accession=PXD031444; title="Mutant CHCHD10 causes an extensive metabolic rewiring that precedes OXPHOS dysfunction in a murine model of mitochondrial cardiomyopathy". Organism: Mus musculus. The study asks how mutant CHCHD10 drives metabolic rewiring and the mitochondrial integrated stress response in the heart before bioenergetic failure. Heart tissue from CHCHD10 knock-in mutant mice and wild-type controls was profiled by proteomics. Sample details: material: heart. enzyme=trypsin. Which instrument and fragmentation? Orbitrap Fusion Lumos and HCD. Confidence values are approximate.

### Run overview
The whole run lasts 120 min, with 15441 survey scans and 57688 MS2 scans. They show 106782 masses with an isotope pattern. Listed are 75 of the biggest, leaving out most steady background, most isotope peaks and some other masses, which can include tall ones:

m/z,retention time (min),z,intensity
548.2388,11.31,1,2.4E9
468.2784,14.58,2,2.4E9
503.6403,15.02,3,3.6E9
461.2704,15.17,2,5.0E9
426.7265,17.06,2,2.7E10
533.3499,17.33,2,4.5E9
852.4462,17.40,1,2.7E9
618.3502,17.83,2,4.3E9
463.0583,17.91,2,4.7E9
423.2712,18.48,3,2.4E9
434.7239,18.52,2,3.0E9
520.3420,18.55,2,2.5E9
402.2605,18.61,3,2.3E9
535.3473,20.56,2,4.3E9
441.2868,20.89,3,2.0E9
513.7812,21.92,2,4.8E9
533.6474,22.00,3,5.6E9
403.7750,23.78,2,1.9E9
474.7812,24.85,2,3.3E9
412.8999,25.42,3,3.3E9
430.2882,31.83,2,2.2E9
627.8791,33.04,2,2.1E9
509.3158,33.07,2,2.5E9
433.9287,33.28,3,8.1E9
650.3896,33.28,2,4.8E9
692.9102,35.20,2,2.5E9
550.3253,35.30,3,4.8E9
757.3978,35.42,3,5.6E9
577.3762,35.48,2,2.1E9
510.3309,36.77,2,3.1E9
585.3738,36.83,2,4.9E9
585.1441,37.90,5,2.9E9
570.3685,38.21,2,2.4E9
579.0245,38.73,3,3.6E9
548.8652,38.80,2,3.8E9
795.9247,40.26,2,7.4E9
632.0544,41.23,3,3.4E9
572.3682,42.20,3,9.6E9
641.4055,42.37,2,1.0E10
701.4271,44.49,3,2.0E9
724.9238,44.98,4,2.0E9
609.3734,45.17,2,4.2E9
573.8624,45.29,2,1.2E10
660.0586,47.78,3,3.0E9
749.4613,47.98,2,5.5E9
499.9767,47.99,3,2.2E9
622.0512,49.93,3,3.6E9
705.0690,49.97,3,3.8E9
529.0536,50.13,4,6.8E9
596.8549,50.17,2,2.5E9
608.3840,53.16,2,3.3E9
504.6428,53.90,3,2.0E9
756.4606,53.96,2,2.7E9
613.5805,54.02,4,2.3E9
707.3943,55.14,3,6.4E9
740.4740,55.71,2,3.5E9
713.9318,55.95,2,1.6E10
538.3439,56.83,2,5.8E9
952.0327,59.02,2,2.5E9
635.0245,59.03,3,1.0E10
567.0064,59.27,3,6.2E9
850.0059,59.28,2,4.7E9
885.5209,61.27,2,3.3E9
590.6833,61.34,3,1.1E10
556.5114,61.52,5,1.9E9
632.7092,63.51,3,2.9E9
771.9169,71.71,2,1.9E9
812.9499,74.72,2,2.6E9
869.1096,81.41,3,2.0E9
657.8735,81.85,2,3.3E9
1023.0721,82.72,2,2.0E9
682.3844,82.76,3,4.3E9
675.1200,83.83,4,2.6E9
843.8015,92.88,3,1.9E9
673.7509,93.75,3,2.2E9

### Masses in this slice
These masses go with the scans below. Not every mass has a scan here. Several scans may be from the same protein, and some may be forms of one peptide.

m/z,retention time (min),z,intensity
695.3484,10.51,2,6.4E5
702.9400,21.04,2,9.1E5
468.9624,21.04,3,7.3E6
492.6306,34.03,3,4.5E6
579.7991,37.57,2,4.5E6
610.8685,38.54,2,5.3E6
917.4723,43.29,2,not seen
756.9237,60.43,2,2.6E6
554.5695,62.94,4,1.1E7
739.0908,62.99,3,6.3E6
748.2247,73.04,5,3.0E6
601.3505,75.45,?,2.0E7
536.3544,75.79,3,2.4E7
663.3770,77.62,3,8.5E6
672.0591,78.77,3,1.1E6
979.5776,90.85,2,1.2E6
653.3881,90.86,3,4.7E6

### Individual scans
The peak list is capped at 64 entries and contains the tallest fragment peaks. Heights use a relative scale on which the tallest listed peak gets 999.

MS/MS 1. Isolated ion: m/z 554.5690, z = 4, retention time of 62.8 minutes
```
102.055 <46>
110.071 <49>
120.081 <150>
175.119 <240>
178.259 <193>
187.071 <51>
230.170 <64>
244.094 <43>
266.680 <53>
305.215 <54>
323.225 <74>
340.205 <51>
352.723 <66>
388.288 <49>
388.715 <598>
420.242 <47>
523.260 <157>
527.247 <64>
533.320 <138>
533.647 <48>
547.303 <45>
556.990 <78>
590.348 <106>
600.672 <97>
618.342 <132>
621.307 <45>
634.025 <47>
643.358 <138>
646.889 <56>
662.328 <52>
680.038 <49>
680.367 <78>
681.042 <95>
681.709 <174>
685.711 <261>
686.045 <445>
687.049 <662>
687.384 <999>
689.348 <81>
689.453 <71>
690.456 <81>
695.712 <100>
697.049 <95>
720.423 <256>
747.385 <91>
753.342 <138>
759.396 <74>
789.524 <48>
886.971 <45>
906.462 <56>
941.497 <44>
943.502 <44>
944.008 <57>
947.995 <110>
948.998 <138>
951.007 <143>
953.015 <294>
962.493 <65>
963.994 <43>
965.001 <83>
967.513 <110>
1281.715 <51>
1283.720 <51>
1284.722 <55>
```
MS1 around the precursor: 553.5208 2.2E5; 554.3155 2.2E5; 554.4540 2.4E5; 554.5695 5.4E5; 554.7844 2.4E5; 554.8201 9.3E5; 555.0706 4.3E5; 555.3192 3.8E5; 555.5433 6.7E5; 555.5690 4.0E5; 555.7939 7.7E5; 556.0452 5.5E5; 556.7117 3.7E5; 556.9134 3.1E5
Putative IDs: {"[+304.2071]-AREDFIK[+304.2071]EAMQIR": "high"}
Protein: Dehydrogenase/reductase SDR family member 4 (Dhrs4, Q99LB2)
Fragment assignments:
y1 175.119
y4 547.303
y5 618.342
y6 747.385
y7^2+ 590.348
y8^2+ 646.889
y9^2+ 720.423
b2^2+ 266.680
b4^2+ 388.715
b9^3+ 556.990
b10^3+ 600.672
b11^3+ 643.358
b4-17 759.396
b5-17 906.462
immonium E 102.055
immonium F 120.081
intact tag 305.215

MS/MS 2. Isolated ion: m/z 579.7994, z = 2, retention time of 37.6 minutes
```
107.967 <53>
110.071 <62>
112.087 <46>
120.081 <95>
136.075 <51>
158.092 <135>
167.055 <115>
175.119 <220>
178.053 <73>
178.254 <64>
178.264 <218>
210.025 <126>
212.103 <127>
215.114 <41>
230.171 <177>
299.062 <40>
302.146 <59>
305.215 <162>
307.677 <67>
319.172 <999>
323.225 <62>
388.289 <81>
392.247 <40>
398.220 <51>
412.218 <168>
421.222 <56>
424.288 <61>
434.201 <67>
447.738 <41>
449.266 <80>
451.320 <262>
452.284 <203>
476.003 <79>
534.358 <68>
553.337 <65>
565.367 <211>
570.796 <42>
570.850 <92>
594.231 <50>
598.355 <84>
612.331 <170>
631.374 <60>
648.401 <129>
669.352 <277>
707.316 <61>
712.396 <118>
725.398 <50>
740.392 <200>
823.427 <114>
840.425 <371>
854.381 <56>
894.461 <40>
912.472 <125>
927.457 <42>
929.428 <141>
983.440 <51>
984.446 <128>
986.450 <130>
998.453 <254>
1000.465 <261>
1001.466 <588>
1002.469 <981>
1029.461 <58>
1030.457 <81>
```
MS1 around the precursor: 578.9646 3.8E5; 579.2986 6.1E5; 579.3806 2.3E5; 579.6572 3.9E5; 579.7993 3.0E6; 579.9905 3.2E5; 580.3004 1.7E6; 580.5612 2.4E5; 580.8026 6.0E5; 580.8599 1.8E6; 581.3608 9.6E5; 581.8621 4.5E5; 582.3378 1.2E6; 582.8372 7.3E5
Putative IDs: {"[+304.2071]-FLC[+57.0215]DSGR": "high"}
Protein: Complement component C6 (C6, E9Q6D8)
Fragment assignments:
y1 175.119
y3 319.172
y4 434.201
y5 594.231
y6 707.316
b1 452.284
b2 565.367
b3 725.398
b4 840.425
b5 927.457
y1-17 158.092
y2-17 215.114
y3-17 302.146
a1 424.288
prec-18^2+ 570.796
immonium R-17 112.087
immonium F 120.081
intact tag 305.215
Another precursor seems to contribute: [+304.2071]-SGYGATALNM[+15.9949]K[+304.2071] (3+), giving b2 449.266, y1 451.320, y2 598.355, b3 612.331, b4 669.352, y3 712.396, b5 740.392, b7 912.472

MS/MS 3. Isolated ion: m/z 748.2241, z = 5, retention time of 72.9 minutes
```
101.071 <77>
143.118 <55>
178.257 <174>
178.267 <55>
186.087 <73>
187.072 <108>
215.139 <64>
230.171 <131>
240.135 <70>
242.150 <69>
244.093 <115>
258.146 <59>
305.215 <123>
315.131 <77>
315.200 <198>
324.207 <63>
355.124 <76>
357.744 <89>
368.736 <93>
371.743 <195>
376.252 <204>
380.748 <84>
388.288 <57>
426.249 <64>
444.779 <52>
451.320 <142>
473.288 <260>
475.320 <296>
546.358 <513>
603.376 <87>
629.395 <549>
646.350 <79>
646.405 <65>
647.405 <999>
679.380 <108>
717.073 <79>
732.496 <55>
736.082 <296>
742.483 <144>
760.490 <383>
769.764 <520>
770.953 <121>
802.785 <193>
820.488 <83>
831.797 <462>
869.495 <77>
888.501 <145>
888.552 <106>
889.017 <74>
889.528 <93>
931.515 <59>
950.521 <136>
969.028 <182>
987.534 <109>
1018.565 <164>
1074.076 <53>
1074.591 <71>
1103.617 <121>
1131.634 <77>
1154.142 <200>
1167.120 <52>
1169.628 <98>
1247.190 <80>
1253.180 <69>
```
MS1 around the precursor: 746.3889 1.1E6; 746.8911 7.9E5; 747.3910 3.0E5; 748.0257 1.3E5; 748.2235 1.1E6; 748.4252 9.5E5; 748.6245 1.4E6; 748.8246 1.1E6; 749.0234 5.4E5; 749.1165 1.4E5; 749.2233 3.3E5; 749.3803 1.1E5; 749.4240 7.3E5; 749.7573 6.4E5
Putative IDs: {"[+304.2071]-AVATLQGEGLSVTGIVC[+57.0215]HVGK[+304.2071]AEDREK[+304.2071]": "high"}
Protein: Dehydrogenase/reductase SDR family member 4 (Dhrs4, Q99LB2)
Fragment assignments:
y1 451.320
y3^2+ 368.736
y4^2+ 426.249
y8^2+ 770.953
y9^2+ 820.488
y10^2+ 889.017
y11^2+ 969.028
y11^3+ 646.350
y12^2+ 1018.565
y12^3+ 679.380
y13^3+ 717.073
y14^2+ 1103.617
y14^3+ 736.082
y15^2+ 1154.142
y15^3+ 769.764
y16^3+ 802.785
y17^2+ 1247.190
y17^3+ 831.797
y18^3+ 869.495
y19^3+ 888.501
y20^3+ 931.515
y21^3+ 950.521
b1 376.252
b2 475.320
b3 546.358
b4 647.405
b5 760.490
b6 888.552
b9 1131.634
b4-18 629.395
b5-18 742.483
a5 732.496
int QG 186.087
int GE 187.072
int TL 215.139
int GLS-18 240.135
int LQ 242.150
int GEG 244.093
int GLS 258.146
int QGE 315.131
immonium Q 101.071
intact tag 305.215

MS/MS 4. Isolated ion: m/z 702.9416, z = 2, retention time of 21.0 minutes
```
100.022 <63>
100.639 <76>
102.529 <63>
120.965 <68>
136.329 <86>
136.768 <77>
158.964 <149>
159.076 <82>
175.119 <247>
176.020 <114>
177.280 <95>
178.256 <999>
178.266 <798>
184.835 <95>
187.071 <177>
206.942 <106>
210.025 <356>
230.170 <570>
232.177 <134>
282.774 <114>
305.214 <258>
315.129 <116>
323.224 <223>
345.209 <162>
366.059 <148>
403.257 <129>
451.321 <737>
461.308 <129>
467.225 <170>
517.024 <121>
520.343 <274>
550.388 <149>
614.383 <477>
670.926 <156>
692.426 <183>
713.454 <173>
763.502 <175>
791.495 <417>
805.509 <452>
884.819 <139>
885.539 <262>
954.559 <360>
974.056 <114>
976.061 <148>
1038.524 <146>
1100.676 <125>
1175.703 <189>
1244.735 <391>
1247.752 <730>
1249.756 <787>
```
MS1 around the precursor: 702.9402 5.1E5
Putative IDs: {"SK[+304.2071]TAVYK[+304.2071]": "fairly high"}
Protein: Caveolae-associated protein 1 (Cavin1, O54724)
Fragment assignments:
y1 451.321
y2 614.383
y3 713.454
y5 885.539
b2 520.343
b4 692.426
b5 791.495
b6 954.559
a5 763.502
intact tag 305.214

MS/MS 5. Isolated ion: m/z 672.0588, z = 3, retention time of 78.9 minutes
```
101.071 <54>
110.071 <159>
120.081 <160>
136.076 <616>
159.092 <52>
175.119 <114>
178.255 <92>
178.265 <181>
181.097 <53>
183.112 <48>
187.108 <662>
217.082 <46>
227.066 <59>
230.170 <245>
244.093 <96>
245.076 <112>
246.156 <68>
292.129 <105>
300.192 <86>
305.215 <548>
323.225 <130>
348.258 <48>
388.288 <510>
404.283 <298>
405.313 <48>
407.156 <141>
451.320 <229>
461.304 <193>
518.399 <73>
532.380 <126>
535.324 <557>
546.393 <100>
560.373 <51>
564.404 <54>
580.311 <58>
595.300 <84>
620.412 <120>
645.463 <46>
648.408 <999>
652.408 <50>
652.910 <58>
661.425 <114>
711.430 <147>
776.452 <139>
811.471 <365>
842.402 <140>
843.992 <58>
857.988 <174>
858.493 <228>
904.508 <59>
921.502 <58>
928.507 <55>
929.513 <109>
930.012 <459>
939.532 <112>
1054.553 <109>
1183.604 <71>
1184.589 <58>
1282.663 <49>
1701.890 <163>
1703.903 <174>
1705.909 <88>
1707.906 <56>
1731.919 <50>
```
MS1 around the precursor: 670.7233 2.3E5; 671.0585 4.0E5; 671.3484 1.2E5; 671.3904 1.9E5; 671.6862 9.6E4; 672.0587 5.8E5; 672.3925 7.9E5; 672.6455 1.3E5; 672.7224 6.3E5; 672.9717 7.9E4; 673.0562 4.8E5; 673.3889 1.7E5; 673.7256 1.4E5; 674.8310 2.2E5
Putative IDs: {"[+304.2071]-VMIYQDEVK[+304.2071]LPA": "high"}
Protein: Caveolae-associated protein 1 (Cavin1, O54724)
Fragment assignments:
y2 187.108
y3 300.192
b1 404.283
b2 535.324
b3 648.408
b4 811.471
b5 939.532
b6 1054.553
b7 1183.604
b8 1282.663
b9^2+ 857.988
a3 620.412
int DE-28 217.082
int DE-18 227.066
int QD 244.093
int DE 245.076
int YQ 292.129
int YQD 407.156
int K[+304.2071]L-28 518.399
int VK[+304.2071] 532.380
int K[+304.2071]L 546.393
int VK[+304.2071]L 645.463
int EVK[+304.2071] 661.425
int DEVK[+304.2071] 776.452
immonium Q 101.071
immonium Y 136.076
intact tag 305.215
b9^2+ M+1 858.493

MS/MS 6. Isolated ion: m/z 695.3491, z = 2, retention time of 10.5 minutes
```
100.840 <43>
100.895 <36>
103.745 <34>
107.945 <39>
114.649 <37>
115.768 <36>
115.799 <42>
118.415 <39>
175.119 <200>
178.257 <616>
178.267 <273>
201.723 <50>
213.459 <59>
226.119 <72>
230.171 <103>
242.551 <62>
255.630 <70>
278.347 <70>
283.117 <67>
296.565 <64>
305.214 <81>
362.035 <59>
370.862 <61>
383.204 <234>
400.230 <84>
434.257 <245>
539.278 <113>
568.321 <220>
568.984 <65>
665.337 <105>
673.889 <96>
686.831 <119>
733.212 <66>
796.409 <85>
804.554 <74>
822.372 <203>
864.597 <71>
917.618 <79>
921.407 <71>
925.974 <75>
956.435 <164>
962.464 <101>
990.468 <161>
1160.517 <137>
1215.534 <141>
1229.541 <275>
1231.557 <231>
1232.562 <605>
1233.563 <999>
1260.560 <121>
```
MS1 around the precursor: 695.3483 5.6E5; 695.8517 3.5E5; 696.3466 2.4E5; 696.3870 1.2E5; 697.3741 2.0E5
Putative IDs: {"[+304.2071]-EC[+57.0215]NNPAPQR": "high"}
Protein: Complement component C6 (C6, E9Q6D8)
Fragment assignments:
y1 175.119
y3 400.230
y5 568.321
y7 796.409
y8 956.435
b1 434.257
b4 822.372
b6 990.468
y3-17 383.204
y6-17 665.337
a6 962.464
prec-17^2+ 686.831
intact tag 305.214

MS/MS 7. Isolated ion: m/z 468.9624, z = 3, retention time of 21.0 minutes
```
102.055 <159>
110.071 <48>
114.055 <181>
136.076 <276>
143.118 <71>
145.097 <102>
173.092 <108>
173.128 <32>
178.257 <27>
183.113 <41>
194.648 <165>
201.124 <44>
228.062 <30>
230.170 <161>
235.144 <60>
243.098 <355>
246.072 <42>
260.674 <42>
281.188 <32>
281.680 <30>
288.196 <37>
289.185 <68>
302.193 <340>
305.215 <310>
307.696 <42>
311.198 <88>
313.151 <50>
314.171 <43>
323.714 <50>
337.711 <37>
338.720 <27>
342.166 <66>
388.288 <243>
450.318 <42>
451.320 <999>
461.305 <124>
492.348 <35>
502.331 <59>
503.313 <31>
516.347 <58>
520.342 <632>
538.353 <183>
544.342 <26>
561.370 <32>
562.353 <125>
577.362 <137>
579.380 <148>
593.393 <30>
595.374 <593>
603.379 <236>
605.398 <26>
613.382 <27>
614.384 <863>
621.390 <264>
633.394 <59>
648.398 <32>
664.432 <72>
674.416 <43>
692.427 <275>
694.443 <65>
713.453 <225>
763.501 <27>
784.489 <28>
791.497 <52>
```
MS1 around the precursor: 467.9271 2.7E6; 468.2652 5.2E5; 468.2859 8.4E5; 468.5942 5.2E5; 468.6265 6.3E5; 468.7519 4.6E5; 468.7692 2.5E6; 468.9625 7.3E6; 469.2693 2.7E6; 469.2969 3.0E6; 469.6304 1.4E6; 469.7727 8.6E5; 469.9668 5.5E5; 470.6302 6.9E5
The same neutral mass as scan 4, at another charge and at about the same time. Shared peaks include scan 4's b2, b4, b5, y1, y2 and y3.
Putative IDs: {"SK[+304.2071]TAVYK[+304.2071]": "fairly high"}
Protein: Caveolae-associated protein 1 (Cavin1, O54724)
Fragment assignments:
y1 451.320
y2 614.384
y2^2+ 307.696
y3 713.453
y4 784.489
b2 520.342
b2^2+ 260.674
b3 621.390
b3^2+ 311.198
b4 692.427
b5 791.497
b2-18 502.331
b2-17 503.313
b3-18 603.379
b3-18^2+ 302.193
b4-18 674.416
b4-18^2+ 337.711
a2 492.348
a3 593.393
a4 664.432
a5 763.501
int TA-28 145.097
int TA 173.092
int K[+304.2071]TA 605.398
immonium Y 136.076
intact tag 305.215

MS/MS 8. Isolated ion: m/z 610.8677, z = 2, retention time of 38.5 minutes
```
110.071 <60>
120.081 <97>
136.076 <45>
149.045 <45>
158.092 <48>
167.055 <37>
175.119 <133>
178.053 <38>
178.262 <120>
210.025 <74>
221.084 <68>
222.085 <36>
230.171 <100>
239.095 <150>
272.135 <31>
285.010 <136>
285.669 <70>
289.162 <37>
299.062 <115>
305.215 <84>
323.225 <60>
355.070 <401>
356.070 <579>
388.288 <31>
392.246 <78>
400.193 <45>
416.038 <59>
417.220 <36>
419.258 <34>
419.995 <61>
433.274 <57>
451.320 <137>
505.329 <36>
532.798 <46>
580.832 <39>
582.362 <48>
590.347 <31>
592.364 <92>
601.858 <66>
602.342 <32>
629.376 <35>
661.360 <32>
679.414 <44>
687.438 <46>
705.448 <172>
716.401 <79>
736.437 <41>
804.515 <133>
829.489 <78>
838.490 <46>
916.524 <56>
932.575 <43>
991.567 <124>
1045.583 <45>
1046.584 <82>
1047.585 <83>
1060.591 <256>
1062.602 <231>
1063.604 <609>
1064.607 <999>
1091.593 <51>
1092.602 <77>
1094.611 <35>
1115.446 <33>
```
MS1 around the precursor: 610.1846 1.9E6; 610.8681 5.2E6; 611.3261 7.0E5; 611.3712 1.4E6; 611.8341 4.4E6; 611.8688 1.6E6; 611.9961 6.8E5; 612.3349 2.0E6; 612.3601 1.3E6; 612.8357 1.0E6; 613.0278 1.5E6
Putative IDs: {"[+304.2071]-SISLVQGGR": "high"}
Protein: Complement component C6 (C6, E9Q6D8)
Fragment assignments:
y1 175.119
y3 289.162
y4 417.220
y6 629.376
y7 716.401
y8 829.489
b1 392.246
b2 505.329
b3 592.364
b4 705.448
b5 804.515
b6 932.575
y1-17 158.092
y3-17 272.135
y4-17 400.193
b4-18 687.438
prec-18^2+ 601.858
intact tag 305.215

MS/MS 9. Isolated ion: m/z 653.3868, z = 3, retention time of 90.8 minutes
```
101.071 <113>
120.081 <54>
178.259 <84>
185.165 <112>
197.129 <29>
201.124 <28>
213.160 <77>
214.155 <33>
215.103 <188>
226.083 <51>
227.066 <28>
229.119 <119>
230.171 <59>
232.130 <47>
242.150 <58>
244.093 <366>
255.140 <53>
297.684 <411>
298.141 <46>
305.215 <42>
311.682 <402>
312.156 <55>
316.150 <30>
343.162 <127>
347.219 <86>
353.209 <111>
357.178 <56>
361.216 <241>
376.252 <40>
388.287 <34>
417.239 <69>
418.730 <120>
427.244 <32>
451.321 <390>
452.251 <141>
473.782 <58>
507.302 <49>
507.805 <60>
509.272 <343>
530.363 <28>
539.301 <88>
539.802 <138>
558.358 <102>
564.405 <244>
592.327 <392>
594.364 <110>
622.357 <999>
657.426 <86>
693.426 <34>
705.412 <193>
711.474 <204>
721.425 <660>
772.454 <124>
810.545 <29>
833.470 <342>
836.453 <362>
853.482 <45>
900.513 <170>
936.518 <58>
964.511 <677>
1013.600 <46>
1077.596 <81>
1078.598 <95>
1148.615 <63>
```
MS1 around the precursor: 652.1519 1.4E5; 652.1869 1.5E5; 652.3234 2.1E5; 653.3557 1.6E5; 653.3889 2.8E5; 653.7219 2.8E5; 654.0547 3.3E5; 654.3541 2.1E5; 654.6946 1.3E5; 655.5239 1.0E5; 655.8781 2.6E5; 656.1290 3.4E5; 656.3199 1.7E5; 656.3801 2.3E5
Putative IDs: {"[+304.2071]-ATDLQLSDVFLK[+304.2071]": "high"}
Protein: Complement component C6 (C6, E9Q6D8)
Fragment assignments:
y1 451.321
y2 564.405
y3 711.474
y4 810.545
b1 376.252
b3 592.327
b4 705.412
b5 833.470
b8 1148.615
immonium Q 101.071
immonium F 120.081
intact tag 305.215

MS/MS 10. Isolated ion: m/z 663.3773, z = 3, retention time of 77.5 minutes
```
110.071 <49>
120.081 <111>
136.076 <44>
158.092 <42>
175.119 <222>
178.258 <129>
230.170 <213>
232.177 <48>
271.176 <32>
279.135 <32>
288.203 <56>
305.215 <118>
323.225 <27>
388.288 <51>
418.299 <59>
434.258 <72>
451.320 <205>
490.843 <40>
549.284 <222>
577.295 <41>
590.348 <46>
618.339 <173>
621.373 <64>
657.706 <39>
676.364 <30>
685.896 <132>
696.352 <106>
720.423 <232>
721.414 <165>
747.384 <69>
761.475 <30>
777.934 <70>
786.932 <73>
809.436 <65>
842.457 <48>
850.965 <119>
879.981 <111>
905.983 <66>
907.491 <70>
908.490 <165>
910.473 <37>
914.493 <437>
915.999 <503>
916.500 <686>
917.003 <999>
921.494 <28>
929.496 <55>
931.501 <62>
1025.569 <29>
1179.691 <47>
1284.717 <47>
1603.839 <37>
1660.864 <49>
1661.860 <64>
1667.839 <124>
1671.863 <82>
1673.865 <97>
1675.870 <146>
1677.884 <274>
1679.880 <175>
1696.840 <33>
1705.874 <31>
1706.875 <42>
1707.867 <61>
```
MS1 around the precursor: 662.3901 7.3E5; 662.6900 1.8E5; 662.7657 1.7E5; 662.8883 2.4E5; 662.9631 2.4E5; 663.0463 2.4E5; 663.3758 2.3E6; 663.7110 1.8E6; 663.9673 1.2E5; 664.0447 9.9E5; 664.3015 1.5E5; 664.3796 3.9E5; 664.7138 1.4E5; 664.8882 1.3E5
Compared with scan 1, the neutral mass is about 227.14 Da lighter. Shared peaks include that scan's y1, y5, y6, y7^2+ and y9^2+.
Putative IDs: {"[+304.2071]-EDFIK[+304.2071]EAMQIR": "high"}
Protein: Dehydrogenase/reductase SDR family member 4 (Dhrs4, Q99LB2)
Fragment assignments:
y1 175.119
y2 288.203
y5 618.339
y6 747.384
y7 1179.691
y7^2+ 590.348
y9^2+ 720.423
y10^2+ 777.934
b1 434.258
b2 549.284
b3 696.352
b4 809.436
b5^2+ 621.373
b6^2+ 685.896
b7^2+ 721.414
b8^2+ 786.932
b9^2+ 850.965
y1-17 158.092
y2-17 271.176
b9-17^2+ 842.457
prec-17^3+ 657.706
immonium F 120.081
intact tag 305.215

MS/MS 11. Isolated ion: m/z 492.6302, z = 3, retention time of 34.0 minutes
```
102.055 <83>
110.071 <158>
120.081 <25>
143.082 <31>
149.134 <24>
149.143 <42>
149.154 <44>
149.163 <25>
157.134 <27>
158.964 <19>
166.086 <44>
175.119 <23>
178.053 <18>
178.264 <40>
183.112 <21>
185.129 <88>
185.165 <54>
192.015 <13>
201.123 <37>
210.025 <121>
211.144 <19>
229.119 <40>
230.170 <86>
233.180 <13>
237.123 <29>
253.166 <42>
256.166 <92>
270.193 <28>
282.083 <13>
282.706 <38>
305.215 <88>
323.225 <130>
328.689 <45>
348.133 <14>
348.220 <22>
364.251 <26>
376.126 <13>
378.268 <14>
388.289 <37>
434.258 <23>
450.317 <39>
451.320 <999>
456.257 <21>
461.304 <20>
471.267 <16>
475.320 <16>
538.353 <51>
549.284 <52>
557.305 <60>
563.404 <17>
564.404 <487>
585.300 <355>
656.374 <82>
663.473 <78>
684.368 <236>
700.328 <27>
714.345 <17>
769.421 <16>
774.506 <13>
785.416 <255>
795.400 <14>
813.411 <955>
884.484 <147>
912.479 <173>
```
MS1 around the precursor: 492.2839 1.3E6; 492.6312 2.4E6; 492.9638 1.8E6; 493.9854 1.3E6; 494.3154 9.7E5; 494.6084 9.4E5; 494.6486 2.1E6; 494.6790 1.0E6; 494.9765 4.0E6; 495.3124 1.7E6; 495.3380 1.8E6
Putative IDs: {"IREGEVEVLK[+304.2071]": "high"}
Protein: Caveolae-associated protein 1 (Cavin1, O54724)
Fragment assignments:
y1 451.320
y2 564.404
y2^2+ 282.706
y3 663.473
b2 270.193
b4 456.257
b5 585.300
b6 684.368
b7 813.411
b8 912.479
y4-18 774.506
b2-17 253.166
b7-18 795.400
a5 557.305
a6 656.374
a7 785.416
a8 884.484
int EV-28 201.123
int EV 229.119
immonium E 102.055
intact tag 305.215

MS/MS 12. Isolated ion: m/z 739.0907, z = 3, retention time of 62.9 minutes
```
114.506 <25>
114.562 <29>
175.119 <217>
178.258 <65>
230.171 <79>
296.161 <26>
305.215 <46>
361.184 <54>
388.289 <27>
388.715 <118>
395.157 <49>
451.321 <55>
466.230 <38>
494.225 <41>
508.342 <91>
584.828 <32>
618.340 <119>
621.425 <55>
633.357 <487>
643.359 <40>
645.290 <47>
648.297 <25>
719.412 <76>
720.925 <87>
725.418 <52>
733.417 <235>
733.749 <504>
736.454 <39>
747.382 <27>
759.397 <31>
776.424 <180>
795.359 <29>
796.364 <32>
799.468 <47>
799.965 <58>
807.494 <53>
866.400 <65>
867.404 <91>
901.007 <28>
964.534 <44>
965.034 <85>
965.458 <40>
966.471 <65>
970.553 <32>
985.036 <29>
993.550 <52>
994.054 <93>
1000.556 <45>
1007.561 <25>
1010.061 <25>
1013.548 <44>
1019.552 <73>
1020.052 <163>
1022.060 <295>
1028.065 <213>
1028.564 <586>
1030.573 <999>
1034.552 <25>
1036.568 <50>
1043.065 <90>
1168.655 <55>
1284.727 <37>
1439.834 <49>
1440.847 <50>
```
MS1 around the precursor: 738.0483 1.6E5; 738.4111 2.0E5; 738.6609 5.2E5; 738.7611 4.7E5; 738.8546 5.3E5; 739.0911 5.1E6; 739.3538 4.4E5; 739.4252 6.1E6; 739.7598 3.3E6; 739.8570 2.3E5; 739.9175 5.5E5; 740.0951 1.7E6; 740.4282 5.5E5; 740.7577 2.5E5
The same neutral mass as scan 1, in a different charge state and at about the same time. Recurring here: that scan's b4^2+, y1, y5 and y6.
Putative IDs: {"[+304.2071]-AREDFIK[+304.2071]EAMQIR": "high"}
Protein: Dehydrogenase/reductase SDR family member 4 (Dhrs4, Q99LB2)
Fragment assignments:
y1 175.119
y5 618.340
y6 747.382
y9 1439.834
b4 776.424
b4^2+ 388.715
b6 1036.568
b8^2+ 799.468
b11^2+ 964.534
b4-17 759.397
b6-17 1019.552
prec-17^3+ 733.417
intact tag 305.215
prec-17^3+ M+1 733.749
b8^2+ M+1 799.965
b11^2+ M+1 965.034
y9 M+1 1440.847

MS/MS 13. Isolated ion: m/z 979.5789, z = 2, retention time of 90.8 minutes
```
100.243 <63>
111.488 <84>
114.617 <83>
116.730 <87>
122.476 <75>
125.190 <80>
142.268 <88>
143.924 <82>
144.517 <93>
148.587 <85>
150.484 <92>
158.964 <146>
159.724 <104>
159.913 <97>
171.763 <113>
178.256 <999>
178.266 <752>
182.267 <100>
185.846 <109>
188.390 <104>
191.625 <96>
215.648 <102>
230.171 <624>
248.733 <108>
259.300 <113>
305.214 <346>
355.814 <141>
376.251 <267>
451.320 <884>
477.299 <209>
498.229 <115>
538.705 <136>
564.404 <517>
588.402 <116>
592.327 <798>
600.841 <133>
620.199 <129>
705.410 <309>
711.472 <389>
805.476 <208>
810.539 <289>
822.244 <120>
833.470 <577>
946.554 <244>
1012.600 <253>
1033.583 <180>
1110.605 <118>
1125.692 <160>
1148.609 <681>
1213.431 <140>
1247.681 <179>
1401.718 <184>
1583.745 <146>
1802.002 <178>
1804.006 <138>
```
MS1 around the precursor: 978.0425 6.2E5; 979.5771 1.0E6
Same neutral mass as scan 9, in a different charge state and at about the same time. Recurring here: that scan's b3, b4, b5, b8, y1, y2, y3 and y4.
Putative IDs: {"[+304.2071]-ATDLQLSDVFLK[+304.2071]": "high"}
Protein: Complement component C6 (C6, E9Q6D8)
Fragment assignments:
y1 451.320
y2 564.404
y3 711.472
y4 810.539
y6 1012.600
y7 1125.692
b1 376.251
b2 477.299
b3 592.327
b4 705.410
b5 833.470
b6 946.554
b7 1033.583
b8 1148.609
b9 1247.681
a5 805.476
intact tag 305.214

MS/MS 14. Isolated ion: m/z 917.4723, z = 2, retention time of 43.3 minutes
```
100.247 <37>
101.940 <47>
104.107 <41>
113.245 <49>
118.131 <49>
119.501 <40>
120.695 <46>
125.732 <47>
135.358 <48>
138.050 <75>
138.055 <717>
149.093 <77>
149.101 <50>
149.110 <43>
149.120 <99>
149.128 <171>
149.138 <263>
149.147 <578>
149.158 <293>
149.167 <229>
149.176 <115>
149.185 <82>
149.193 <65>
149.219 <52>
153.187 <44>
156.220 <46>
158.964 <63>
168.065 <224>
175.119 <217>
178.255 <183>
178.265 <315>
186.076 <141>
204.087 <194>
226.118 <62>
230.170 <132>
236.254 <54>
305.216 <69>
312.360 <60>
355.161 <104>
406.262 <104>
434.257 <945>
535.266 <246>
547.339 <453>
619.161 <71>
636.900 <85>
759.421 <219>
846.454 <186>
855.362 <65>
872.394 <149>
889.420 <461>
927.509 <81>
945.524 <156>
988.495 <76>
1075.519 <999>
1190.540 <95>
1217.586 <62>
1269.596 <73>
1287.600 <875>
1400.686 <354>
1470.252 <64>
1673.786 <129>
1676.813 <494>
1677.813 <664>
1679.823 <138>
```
Putative IDs: {"[+304.2071]-ELPDSVPQEC[+57.0215]TVR": "high"}
Protein: Myoferlin (Myof, Q69ZN7)
Fragment assignments:
y1 175.119
y4 535.266
y7 889.420
y8 988.495
y9 1075.519
y10 1190.540
y11 1287.600
y12 1400.686
b1 434.257
b2 547.339
b4 759.421
b5 846.454
b6 945.524
y7-17 872.394
y11-18 1269.596
b6-18 927.509
a1 406.262
int PQ 226.118
int PQE 355.161
intact tag 305.216

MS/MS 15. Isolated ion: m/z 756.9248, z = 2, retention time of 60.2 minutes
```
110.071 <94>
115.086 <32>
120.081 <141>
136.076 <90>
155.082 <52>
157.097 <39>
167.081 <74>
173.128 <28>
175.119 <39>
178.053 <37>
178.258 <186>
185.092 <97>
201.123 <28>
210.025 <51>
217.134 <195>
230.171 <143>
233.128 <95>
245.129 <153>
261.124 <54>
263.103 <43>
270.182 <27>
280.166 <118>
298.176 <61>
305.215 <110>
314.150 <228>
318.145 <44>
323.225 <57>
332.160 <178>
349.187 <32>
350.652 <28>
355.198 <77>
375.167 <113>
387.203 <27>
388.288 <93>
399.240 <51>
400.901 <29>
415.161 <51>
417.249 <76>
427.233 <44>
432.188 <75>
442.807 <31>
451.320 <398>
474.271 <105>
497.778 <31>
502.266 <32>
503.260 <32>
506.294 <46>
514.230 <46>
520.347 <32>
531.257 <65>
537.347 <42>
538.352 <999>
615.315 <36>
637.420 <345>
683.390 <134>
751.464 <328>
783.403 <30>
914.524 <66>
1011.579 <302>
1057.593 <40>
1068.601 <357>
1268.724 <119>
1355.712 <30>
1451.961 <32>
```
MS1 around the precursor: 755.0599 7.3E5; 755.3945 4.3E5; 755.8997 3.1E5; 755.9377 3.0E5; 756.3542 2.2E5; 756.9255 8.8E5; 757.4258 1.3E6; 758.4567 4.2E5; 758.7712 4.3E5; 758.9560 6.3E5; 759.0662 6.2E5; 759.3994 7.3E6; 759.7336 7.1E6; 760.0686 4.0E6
Putative IDs: {"FPSLGPYNVSK[+304.2071]": "high"}
Protein: Dehydrogenase/reductase SDR family member 4 (Dhrs4, Q99LB2)
Fragment assignments:
y1 451.320
y2 538.352
y3 637.420
y4 751.464
y5 914.524
y6 1011.579
y6^2+ 506.294
y7 1068.601
y9 1268.724
y10^2+ 683.390
b2 245.129
b3 332.160
b5 502.266
y2-18 520.347
y6-17^2+ 497.778
b3-18 314.150
b4-18 427.233
a2 217.134
a5 474.271
int GP 155.082
int PS-28 157.097
int PS-18 167.081
int SL-28 173.128
int PS 185.092
int SL 201.123
int PY-28 233.128
int PY 261.124
int PSL-18 280.166
int PSL 298.176
int GPY 318.145
int PSLG 355.198
int PYN 375.167
int GPYN 432.188
int PSLGPY 615.315
immonium F 120.081
immonium Y 136.076
intact tag 305.215

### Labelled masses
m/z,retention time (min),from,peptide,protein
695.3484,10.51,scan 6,[+304.2071]-EC[+57.0215]NNPAPQR,C6
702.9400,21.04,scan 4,SK[+304.2071]TAVYK[+304.2071],Cavin1
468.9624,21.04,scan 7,SK[+304.2071]TAVYK[+304.2071],Cavin1
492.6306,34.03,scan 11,IREGEVEVLK[+304.2071],Cavin1
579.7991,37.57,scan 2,[+304.2071]-FLC[+57.0215]DSGR,C6
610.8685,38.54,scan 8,[+304.2071]-SISLVQGGR,C6
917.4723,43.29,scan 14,[+304.2071]-ELPDSVPQEC[+57.0215]TVR,Myof
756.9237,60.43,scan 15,FPSLGPYNVSK[+304.2071],Dhrs4
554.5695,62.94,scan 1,[+304.2071]-AREDFIK[+304.2071]EAMQIR,Dhrs4
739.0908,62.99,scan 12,[+304.2071]-AREDFIK[+304.2071]EAMQIR,Dhrs4
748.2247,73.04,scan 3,[+304.2071]-AVATLQGEGLSVTGIVC[+57.0215]HVGK[+304.2071]AEDREK[+304.2071],Dhrs4
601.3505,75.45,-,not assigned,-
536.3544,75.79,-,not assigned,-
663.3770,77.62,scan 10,[+304.2071]-EDFIK[+304.2071]EAMQIR,Dhrs4
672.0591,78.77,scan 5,[+304.2071]-VMIYQDEVK[+304.2071]LPA,Cavin1
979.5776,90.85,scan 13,[+304.2071]-ATDLQLSDVFLK[+304.2071],C6
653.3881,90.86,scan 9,[+304.2071]-ATDLQLSDVFLK[+304.2071],C6

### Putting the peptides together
- Scans 1, 3, 10, 12 and 15: 4 peptides of Dehydrogenase/reductase SDR family member 4 (Dhrs4, Q99LB2). These scans cover residues 73-99, 177-187 and 229-241 of its 279 residues.
- Scans 2, 6, 8, 9 and 13: 4 peptides of Complement component C6 (C6, E9Q6D8). These scans cover residues 144-150, 329-340, 440-448 and 588-596 of its 934 residues.
- Scans 4, 5, 7 and 11: 3 peptides of Caveolae-associated protein 1 (Cavin1, O54724). These scans cover residues 155-166, 313-319 and 330-339 of its 392 residues.